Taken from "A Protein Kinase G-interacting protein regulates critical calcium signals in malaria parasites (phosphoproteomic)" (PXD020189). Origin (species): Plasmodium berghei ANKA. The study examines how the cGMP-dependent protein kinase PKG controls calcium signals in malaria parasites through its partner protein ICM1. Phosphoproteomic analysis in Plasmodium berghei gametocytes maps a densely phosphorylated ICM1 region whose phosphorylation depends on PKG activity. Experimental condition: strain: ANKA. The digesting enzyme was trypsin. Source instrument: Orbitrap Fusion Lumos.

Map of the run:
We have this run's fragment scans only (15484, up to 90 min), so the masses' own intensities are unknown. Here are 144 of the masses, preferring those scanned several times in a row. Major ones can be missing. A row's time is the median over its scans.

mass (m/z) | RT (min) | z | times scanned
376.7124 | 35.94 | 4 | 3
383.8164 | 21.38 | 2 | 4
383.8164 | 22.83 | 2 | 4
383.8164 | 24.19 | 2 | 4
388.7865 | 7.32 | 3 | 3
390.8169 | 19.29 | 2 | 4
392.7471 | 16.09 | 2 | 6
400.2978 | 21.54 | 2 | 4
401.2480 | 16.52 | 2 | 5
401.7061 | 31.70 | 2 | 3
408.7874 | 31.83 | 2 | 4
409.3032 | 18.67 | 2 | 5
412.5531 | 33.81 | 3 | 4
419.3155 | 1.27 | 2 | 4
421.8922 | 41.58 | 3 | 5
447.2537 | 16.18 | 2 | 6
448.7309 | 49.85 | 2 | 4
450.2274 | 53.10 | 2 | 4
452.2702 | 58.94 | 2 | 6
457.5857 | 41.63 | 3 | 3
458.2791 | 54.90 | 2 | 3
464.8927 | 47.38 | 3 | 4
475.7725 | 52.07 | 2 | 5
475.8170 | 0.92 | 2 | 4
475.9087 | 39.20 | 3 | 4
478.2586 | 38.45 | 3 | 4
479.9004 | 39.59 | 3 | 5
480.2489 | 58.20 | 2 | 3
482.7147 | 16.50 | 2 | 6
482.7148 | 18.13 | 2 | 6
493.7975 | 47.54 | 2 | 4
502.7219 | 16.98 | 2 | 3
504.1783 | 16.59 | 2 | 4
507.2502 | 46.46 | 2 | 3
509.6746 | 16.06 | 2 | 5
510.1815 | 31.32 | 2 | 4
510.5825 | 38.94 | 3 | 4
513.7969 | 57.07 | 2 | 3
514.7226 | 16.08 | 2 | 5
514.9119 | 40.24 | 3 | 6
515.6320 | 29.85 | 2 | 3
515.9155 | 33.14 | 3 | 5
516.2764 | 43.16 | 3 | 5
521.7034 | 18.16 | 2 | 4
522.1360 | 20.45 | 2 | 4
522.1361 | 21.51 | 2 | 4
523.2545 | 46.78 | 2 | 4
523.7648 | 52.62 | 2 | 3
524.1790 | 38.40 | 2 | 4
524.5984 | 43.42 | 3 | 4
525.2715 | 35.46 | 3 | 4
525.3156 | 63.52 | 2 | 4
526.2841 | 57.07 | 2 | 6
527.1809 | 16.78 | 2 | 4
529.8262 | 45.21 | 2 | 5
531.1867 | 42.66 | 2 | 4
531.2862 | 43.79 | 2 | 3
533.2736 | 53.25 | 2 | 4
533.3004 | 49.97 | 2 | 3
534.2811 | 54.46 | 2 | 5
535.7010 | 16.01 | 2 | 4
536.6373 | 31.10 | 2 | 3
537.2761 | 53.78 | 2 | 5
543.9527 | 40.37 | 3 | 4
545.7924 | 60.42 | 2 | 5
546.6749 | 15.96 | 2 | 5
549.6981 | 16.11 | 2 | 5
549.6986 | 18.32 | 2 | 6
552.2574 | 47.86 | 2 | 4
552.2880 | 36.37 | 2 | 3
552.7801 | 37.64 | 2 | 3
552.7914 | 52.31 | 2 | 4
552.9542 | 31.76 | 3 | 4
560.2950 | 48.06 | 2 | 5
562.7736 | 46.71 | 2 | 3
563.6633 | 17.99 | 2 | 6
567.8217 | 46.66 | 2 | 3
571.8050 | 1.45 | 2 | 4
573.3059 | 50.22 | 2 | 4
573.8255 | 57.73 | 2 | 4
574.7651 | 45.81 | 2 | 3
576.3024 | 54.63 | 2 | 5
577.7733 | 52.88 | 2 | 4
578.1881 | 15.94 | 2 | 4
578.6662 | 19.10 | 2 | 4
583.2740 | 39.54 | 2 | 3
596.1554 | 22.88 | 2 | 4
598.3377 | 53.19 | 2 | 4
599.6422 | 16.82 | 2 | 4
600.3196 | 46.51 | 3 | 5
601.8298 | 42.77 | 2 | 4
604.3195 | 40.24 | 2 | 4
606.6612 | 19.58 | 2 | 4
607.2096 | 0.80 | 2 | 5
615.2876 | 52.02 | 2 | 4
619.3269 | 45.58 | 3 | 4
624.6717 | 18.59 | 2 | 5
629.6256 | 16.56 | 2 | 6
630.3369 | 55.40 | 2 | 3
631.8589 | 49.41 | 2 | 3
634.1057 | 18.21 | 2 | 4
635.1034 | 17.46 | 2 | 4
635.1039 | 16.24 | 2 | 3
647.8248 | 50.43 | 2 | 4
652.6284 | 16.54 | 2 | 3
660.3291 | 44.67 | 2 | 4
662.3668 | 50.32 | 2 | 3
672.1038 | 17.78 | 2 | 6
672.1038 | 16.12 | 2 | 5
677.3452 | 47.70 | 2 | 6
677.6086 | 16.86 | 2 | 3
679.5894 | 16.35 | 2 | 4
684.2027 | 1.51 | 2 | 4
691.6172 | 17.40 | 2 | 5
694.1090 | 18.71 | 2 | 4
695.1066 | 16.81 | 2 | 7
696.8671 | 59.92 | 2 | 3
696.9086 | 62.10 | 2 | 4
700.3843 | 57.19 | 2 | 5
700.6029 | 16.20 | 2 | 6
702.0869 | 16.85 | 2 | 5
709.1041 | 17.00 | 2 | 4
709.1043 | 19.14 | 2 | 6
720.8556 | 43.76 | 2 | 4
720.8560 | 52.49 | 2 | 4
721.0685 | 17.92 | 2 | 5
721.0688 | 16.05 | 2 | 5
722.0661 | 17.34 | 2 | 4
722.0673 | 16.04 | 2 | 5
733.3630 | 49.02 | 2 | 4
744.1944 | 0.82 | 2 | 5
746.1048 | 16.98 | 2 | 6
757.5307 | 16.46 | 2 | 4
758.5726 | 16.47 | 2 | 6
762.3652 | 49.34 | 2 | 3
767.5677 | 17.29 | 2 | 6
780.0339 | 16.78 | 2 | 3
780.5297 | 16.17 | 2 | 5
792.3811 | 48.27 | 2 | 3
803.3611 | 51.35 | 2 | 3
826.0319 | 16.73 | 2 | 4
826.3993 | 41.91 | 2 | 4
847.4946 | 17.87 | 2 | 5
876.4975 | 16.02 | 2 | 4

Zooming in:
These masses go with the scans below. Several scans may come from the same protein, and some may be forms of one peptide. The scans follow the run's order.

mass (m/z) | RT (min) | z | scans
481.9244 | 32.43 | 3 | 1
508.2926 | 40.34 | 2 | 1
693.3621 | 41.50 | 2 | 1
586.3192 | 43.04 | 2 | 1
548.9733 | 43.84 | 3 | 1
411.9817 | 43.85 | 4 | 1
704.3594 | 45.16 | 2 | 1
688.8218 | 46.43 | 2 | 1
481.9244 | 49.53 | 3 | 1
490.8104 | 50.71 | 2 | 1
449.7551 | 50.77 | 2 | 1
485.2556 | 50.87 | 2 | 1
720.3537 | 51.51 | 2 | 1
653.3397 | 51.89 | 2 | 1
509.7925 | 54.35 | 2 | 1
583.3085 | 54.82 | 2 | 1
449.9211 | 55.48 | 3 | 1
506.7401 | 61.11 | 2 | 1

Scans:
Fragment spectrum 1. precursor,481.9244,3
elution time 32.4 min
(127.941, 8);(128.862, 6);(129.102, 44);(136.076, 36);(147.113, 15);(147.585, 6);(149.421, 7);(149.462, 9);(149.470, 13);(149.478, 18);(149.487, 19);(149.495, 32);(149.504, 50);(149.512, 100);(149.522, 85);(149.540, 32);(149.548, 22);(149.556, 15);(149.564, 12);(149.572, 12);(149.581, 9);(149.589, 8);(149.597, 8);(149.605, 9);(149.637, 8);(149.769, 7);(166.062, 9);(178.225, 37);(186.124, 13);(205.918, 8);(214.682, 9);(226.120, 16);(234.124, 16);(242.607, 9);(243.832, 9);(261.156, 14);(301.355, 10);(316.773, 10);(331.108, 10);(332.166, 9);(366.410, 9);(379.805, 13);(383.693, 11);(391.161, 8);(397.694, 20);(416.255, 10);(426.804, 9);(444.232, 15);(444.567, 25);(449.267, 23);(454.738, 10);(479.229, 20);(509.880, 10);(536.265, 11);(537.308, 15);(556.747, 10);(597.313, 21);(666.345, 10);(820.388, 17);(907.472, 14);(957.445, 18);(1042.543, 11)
Ranking:
  LHEREEIYINK	probable, 90%
From: Kinesin-4, putative (PBANKA_1208200, A0A509AND3)
Identified fragments: 147.11 y1+, 261.16 y2+, 537.31 y4+, 454.74 y7++, 597.31 y9++, 444.23 y10+++, 397.69 b6++, 907.47 b7+, 129.10 y1-H2O+, 136.08 immonium Y

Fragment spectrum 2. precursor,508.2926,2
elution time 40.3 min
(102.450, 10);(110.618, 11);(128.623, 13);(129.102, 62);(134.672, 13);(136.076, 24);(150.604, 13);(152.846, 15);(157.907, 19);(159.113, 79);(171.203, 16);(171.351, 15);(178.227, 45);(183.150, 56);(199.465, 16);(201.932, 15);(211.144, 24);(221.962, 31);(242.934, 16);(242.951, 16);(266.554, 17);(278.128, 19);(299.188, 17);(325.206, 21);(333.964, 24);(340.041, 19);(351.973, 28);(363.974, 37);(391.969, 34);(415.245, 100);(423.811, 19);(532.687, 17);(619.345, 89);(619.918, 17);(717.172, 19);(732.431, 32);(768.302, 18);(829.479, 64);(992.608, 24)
Ranking:
  SVPISQIGSK	probable, 90%
From: Translational activator GCN1, putative (PBANKA_1403800, A0A509ARV0)
Identified fragments: 619.35 y6+, 732.43 y7+, 829.48 y8+, 415.25 y8++, 129.10 y1-H2O+, 159.11 a2+

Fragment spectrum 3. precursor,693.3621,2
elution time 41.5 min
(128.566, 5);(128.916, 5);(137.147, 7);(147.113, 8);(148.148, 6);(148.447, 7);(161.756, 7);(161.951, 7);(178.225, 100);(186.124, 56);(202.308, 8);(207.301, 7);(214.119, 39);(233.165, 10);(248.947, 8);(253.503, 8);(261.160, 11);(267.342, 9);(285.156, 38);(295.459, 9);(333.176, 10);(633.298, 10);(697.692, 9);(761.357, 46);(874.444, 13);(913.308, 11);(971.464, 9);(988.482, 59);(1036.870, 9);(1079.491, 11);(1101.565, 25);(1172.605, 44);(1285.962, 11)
Ranking:
  NVAINIQNENTR	confident, 98%
From: Kinesin-4, putative (PBANKA_1208200, A0A509AND3)
Identified fragments: 633.30 y5+, 761.36 y6+, 874.44 y7+, 988.48 y8+, 1101.57 y9+, 1172.61 y10+, 214.12 b2+, 285.16 b3+, 971.46 y8-NH3+, 186.12 a2+

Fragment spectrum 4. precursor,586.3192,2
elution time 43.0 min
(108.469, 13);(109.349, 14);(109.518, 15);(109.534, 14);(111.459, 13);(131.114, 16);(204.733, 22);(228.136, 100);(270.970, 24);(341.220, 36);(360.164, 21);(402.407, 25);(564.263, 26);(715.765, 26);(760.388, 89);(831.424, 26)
Ranking:
  LNIAPVSDQSK	probable, 90%
From: Translational activator GCN1, putative (PBANKA_1403800, A0A509ARV0)
Identified fragments: 564.26 y5+, 760.39 y7+, 831.42 y8+, 228.14 b2+, 341.22 b3+

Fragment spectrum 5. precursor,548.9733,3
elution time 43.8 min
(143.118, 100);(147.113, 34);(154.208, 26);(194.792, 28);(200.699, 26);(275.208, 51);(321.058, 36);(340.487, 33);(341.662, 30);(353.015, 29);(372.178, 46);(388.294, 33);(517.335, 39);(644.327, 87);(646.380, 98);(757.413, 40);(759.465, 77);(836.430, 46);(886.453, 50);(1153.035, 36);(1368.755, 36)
Ranking:
  GLTKEDLEIEEIKK	confident, 99%
From: Translational activator GCN1, putative (PBANKA_1403800, A0A509ARV0)
Identified fragments: 147.11 y1+, 275.21 y2+, 388.29 y3+, 517.34 y4+, 646.38 y5+, 759.47 y6+, 644.33 b6+, 757.41 b7+, 886.45 b8+, 143.12 a2+, 372.18 internal-EIE

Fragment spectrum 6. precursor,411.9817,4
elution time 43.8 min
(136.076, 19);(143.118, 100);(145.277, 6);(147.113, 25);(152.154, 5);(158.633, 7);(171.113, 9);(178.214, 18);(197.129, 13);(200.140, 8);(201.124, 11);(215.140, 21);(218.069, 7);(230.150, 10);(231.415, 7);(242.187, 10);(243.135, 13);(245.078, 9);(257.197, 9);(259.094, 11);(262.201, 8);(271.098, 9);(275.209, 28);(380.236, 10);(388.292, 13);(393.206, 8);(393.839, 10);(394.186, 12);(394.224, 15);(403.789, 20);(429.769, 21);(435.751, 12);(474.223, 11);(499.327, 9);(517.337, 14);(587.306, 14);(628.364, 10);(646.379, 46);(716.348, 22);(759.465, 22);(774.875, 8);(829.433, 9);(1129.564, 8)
The same neutral mass as scan 5, in a different charge state and at about the same time. Shared peaks include scan 5's y1+, y2+, y3+, y4+, y5+ and y6+.
Ranking:
  GLTKEDLEIEEIKK	confident, 99%
From: Translational activator GCN1, putative (PBANKA_1403800, A0A509ARV0)
Identified fragments: 147.11 y1+, 275.21 y2+, 388.29 y3+, 517.34 y4+, 646.38 y5+, 759.47 y6+, 380.24 y6++, 171.11 b2+, 257.20 y2-H2O+, 499.33 y4-H2O+, 628.36 y5-H2O+, 435.75 y7-H2O++, 143.12 a2+, 197.13 internal-LT-H2O, 215.14 internal-LT, 230.15 internal-TK, 242.19 internal-IK, 243.14 internal-LE, 245.08 internal-ED, 259.09 internal-EE, 474.22 internal-TKED

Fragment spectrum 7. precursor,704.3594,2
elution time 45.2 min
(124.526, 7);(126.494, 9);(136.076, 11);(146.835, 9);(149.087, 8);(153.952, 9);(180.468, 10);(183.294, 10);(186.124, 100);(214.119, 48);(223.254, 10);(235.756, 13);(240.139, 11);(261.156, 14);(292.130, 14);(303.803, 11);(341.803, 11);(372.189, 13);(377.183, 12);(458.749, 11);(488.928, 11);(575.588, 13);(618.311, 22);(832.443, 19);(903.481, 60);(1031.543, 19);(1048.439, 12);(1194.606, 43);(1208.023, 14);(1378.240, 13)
Ranking:
  NVYQATIEVENK	confident, 99%
From: Translational activator GCN1, putative (PBANKA_1403800, A0A509ARV0)
Identified fragments: 261.16 y2+, 618.31 y5+, 832.44 y7+, 903.48 y8+, 1031.54 y9+, 1194.61 y10+, 214.12 b2+, 377.18 b3+, 372.19 y3-H2O+, 186.12 a2+, 292.13 internal-YQ, 136.08 immonium Y

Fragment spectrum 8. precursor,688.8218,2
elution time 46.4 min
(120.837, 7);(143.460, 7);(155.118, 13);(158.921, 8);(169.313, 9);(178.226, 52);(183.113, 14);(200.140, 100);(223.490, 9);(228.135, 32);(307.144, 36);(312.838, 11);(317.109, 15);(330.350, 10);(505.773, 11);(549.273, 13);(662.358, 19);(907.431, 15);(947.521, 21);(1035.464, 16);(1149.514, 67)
Ranking:
  NINEDEIEIC[Carbamidomethyl]K	confident, 99%
From: Translational activator GCN1, putative (PBANKA_1403800, A0A509ARV0)
Identified fragments: 307.14 y2+, 549.27 y4+, 662.36 y5+, 1035.46 y8+, 1149.51 y9+, 228.14 b2+, 200.14 a2+

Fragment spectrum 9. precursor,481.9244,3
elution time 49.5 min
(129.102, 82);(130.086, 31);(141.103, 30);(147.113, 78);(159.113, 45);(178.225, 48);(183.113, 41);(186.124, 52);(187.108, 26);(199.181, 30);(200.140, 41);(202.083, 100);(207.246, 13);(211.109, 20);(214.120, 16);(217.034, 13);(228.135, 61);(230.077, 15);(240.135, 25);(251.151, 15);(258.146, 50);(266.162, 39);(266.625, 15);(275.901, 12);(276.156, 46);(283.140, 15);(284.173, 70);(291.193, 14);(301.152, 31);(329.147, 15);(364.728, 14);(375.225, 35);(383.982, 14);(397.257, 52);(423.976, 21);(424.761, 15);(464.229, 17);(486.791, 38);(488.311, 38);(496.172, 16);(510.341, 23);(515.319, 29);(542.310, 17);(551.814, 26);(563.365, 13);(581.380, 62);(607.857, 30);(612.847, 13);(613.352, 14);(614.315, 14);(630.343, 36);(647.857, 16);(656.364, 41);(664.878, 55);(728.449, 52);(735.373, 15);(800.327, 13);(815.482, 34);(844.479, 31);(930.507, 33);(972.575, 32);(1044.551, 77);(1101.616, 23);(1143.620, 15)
Ranking:
  VSNVNDSFAILHK	confident, 99%
From: Kinesin-4, putative (PBANKA_1208200, A0A509AND3)
Identified fragments: 147.11 y1+, 284.17 y2+, 397.26 y3+, 510.34 y4+, 581.38 y5+, 291.19 y5++, 728.45 y6+, 364.73 y6++, 815.48 y7+, 930.51 y8+, 1044.55 y9+, 1143.62 y10+, 187.11 b2+, 301.15 b3+, 129.10 y1-H2O+, 130.09 y1-NH3+, 266.16 y2-H2O+, 283.14 b3-H2O+, 159.11 a2+, 329.15 internal-VND
Probably mixed in: INLEKENLLVEK, charge 3, m/z 481.28; its peaks: 228.14 b2+, 276.16 y2+, 375.23 y3+, 488.31 y4+, 844.48 y7+, 972.58 y8+, 1101.62 y9+

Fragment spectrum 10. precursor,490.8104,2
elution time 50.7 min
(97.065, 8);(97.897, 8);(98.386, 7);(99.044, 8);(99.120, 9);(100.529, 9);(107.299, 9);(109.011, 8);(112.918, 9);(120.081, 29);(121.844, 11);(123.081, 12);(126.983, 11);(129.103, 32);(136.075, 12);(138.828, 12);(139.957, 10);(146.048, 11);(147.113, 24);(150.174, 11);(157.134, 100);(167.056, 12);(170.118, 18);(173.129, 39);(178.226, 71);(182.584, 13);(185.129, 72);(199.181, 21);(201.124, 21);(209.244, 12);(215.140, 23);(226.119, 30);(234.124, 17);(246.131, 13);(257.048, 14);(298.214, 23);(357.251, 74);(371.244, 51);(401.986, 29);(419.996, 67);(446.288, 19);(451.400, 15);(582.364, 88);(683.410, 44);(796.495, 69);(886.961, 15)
Ranking:
  ALLTPQPLK	confident, 99%
From: Eukaryotic translation initiation factor 5B (PBANKA_0105600, A0A509AG58)
Identified fragments: 147.11 y1+, 357.25 y3+, 582.36 y5+, 683.41 y6+, 796.50 y7+, 185.13 b2+, 298.21 b3+, 129.10 y1-H2O+, 446.29 y8-H2O++, 157.13 a2+, 215.14 internal-LT, 226.12 internal-PQ

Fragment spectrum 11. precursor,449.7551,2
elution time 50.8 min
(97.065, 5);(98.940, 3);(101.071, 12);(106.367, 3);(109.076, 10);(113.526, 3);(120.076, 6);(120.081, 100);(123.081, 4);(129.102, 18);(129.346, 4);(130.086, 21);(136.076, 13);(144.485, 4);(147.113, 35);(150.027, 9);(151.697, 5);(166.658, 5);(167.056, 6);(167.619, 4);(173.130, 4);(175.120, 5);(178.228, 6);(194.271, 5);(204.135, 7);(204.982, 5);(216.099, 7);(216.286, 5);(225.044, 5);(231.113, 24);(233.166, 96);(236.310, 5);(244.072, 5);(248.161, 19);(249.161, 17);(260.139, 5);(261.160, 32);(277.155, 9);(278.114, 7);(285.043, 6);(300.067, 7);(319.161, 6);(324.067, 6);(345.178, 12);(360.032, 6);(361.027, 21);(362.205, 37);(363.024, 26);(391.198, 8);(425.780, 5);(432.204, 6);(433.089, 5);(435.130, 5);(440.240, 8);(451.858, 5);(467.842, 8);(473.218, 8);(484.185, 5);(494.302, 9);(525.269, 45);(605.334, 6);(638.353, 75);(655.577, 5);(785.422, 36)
Ranking:
  LFLYNTK	probable, 90%
Identified fragments: 147.11 y1+, 248.16 y2+, 362.21 y3+, 525.27 y4+, 638.35 y5+, 785.42 y6+, 261.16 b2+, 129.10 y1-H2O+, 130.09 y1-NH3+, 345.18 y3-NH3+, 233.17 a2+, 216.10 internal-NT, 249.16 internal-LY-CO, 277.16 internal-LY, 278.11 internal-YN, 391.20 internal-LYN, 120.08 immonium F, 136.08 immonium Y

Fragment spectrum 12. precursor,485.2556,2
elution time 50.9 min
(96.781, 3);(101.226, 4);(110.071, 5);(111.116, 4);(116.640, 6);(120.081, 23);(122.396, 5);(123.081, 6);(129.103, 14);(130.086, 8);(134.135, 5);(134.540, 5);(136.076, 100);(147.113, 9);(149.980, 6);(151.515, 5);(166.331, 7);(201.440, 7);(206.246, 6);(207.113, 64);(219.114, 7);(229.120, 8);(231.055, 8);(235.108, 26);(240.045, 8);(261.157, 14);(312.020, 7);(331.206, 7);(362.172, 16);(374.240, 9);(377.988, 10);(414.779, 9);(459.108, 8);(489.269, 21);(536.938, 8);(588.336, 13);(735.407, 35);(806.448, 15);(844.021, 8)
Ranking:
  YAFVDINK	confident, 99%
From: Translational activator GCN1, putative (PBANKA_1403800, A0A509ARV0)
Identified fragments: 147.11 y1+, 261.16 y2+, 374.24 y3+, 489.27 y4+, 588.34 y5+, 735.41 y6+, 806.45 y7+, 235.11 b2+, 129.10 y1-H2O+, 130.09 y1-NH3+, 207.11 a2+, 219.11 internal-AF, 229.12 internal-DI, 362.17 internal-FVD, 120.08 immonium F, 136.08 immonium Y

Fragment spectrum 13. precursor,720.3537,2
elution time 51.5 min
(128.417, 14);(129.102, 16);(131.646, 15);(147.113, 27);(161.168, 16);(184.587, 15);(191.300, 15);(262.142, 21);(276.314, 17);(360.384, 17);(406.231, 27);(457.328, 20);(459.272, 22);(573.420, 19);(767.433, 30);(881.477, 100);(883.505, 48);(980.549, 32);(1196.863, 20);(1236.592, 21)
Ranking:
  ESENVNTFLSTAK	probable, 90%
From: Kinesin-4, putative (PBANKA_1208200, A0A509AND3)
Identified fragments: 147.11 y1+, 406.23 y4+, 767.43 y7+, 881.48 y8+, 980.55 y9+, 129.10 y1-H2O+

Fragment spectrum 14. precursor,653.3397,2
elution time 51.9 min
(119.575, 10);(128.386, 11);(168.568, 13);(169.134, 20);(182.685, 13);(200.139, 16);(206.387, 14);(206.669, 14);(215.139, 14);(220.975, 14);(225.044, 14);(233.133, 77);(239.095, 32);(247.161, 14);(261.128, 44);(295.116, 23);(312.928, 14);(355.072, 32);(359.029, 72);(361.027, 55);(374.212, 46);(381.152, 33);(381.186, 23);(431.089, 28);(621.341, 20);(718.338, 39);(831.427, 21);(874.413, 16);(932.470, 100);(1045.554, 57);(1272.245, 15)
Ranking:
  M[Oxidation]LITINDDNIK	probable, 90%
From: Translational activator GCN1, putative (PBANKA_1403800, A0A509ARV0)
Identified fragments: 718.34 y6+, 831.43 y7+, 932.47 y8+, 1045.55 y9+, 261.13 b2+, 374.21 b3+, 233.13 a2+, 621.34 precursor-CH4SO++, 215.14 internal-IT

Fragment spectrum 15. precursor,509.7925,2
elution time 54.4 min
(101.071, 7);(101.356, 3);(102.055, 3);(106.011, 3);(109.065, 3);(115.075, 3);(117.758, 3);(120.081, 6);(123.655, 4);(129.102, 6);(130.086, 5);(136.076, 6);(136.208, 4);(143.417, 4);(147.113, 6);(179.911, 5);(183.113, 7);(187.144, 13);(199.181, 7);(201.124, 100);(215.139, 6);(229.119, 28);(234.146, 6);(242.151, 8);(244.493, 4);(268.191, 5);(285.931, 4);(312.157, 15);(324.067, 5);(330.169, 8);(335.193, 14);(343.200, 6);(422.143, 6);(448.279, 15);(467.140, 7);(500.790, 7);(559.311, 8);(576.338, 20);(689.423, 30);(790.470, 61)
Ranking:
  DLTLQLTSK	confident, 99%
From: Translational activator GCN1, putative (PBANKA_1403800, A0A509ARV0)
Identified fragments: 147.11 y1+, 234.15 y2+, 335.19 y3+, 448.28 y4+, 576.34 y5+, 689.42 y6+, 790.47 y7+, 229.12 b2+, 330.17 b3+, 129.10 y1-H2O+, 130.09 y1-NH3+, 559.31 y5-NH3+, 312.16 b3-H2O+, 201.12 a2+, 500.79 precursor-H2O++, 187.14 internal-LT-CO, 215.14 internal-LT, 242.15 internal-LQ, 343.20 internal-TLQ, 101.07 immonium Q

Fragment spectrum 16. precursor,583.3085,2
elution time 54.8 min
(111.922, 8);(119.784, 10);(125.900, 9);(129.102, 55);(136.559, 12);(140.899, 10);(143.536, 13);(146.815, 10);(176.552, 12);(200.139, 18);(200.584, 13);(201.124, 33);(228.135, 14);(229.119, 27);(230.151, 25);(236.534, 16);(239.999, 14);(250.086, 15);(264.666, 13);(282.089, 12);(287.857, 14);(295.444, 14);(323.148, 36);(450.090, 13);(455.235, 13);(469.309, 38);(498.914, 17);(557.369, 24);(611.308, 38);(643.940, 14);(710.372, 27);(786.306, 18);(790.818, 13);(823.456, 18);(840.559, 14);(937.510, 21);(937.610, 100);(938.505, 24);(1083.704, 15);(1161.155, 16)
Ranking:
  VENLVTEFSK	probable, 90%
From: glycerol kinase (PBANKA_1364300, A0A509AR17)
Identified fragments: 611.31 y5+, 710.37 y6+, 823.46 y7+, 937.51 y8+, 229.12 b2+, 129.10 y1-H2O+, 201.12 a2+

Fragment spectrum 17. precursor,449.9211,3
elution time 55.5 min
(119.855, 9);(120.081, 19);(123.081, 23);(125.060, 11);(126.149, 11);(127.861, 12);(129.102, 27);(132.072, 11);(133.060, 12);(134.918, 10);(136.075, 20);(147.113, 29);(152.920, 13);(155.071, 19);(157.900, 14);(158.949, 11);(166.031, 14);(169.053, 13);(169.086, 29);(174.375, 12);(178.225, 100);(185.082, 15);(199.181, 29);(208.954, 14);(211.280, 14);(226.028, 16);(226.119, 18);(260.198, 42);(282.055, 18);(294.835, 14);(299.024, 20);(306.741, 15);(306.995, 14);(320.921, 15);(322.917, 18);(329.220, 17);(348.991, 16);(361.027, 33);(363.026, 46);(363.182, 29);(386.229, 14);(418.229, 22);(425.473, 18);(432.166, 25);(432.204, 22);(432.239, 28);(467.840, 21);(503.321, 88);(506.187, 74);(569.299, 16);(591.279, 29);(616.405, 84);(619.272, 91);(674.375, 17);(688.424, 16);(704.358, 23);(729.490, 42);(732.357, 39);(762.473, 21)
Ranking:
  KGC[Carbamidomethyl]C[Carbamidomethyl]LLLGSVIK	confident, 99%
From: Translational activator GCN1, putative (PBANKA_1403800, A0A509ARV0)
Identified fragments: 147.11 y1+, 260.20 y2+, 503.32 y5+, 616.41 y6+, 729.49 y7+, 506.19 b4+, 619.27 b5+, 732.36 b6+, 129.10 y1-H2O+, 591.28 a5+, 704.36 a6+

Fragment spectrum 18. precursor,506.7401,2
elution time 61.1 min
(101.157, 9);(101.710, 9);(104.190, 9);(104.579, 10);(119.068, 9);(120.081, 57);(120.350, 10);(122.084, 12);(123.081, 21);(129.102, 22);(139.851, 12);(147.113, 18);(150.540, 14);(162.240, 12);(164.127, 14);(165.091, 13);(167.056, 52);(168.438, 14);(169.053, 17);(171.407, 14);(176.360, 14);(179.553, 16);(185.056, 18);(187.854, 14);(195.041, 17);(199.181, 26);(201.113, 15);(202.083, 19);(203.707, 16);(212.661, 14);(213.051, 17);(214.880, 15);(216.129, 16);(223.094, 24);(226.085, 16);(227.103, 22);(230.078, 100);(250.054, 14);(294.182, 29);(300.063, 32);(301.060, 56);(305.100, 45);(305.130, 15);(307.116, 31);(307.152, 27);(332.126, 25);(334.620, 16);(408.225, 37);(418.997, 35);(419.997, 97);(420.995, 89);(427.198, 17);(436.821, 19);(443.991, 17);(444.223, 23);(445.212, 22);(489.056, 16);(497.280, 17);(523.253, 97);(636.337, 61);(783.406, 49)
Ranking:
  DNFLDNFK	confident, 99%
From: Translational activator GCN1, putative (PBANKA_1403800, A0A509ARV0)
Identified fragments: 147.11 y1+, 294.18 y2+, 408.23 y3+, 523.25 y4+, 636.34 y5+, 783.41 y6+, 230.08 b2+, 129.10 y1-H2O+, 213.05 b2-NH3+, 202.08 a2+, 120.08 immonium F

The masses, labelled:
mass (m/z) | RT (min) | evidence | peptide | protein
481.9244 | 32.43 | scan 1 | LHEREEIYINK | Kinesin-4, putative (A0A509AND3)
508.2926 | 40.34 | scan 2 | SVPISQIGSK | Translational activator GCN1, putative (A0A509ARV0)
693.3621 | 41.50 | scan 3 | NVAINIQNENTR | Kinesin-4, putative (A0A509AND3)
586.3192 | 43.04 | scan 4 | LNIAPVSDQSK | Translational activator GCN1, putative (A0A509ARV0)
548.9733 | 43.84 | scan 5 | GLTKEDLEIEEIKK | Translational activator GCN1, putative (A0A509ARV0)
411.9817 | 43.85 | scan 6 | GLTKEDLEIEEIKK | Translational activator GCN1, putative (A0A509ARV0)
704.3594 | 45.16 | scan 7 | NVYQATIEVENK | Translational activator GCN1, putative (A0A509ARV0)
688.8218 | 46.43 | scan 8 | NINEDEIEIC[Carbamidomethyl]K | Translational activator GCN1, putative (A0A509ARV0)
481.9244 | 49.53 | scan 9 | VSNVNDSFAILHK | Kinesin-4, putative (A0A509AND3)
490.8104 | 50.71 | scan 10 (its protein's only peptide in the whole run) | ALLTPQPLK | Eukaryotic translation initiation factor 5B (A0A509AG58) (rests on one peptide)
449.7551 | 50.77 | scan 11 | LFLYNTK | -
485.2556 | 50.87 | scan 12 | YAFVDINK | Translational activator GCN1, putative (A0A509ARV0)
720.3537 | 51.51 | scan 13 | ESENVNTFLSTAK | Kinesin-4, putative (A0A509AND3)
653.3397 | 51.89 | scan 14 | M[Oxidation]LITINDDNIK | Translational activator GCN1, putative (A0A509ARV0)
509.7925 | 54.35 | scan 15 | DLTLQLTSK | Translational activator GCN1, putative (A0A509ARV0)
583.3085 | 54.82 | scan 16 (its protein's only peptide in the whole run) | VENLVTEFSK | glycerol kinase (A0A509AR17) (rests on one peptide)
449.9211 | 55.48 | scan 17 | KGC[Carbamidomethyl]C[Carbamidomethyl]LLLGSVIK | Translational activator GCN1, putative (A0A509ARV0)
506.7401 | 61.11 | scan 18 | DNFLDNFK | Translational activator GCN1, putative (A0A509ARV0)

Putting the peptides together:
- Scans 1, 3, 9 and 13: 4 peptides of Kinesin-4, putative (PBANKA_1208200, A0A509AND3). These scans cover residues 74-85, 106-118, 395-407 and 1378-1388 of its 2876 residues.
- Scans 2, 4, 5, 6, 7, 8, 12, 14, 15, 17 and 18: 10 peptides of Translational activator GCN1, putative (PBANKA_1403800, A0A509ARV0). These scans cover residues 663-672, 945-955, 976-986, 997-1008, 1055-1068, 1342-1352, 1383-1391, 1728-1739, 2896-2903 and 3205-3212 of its 3368 residues.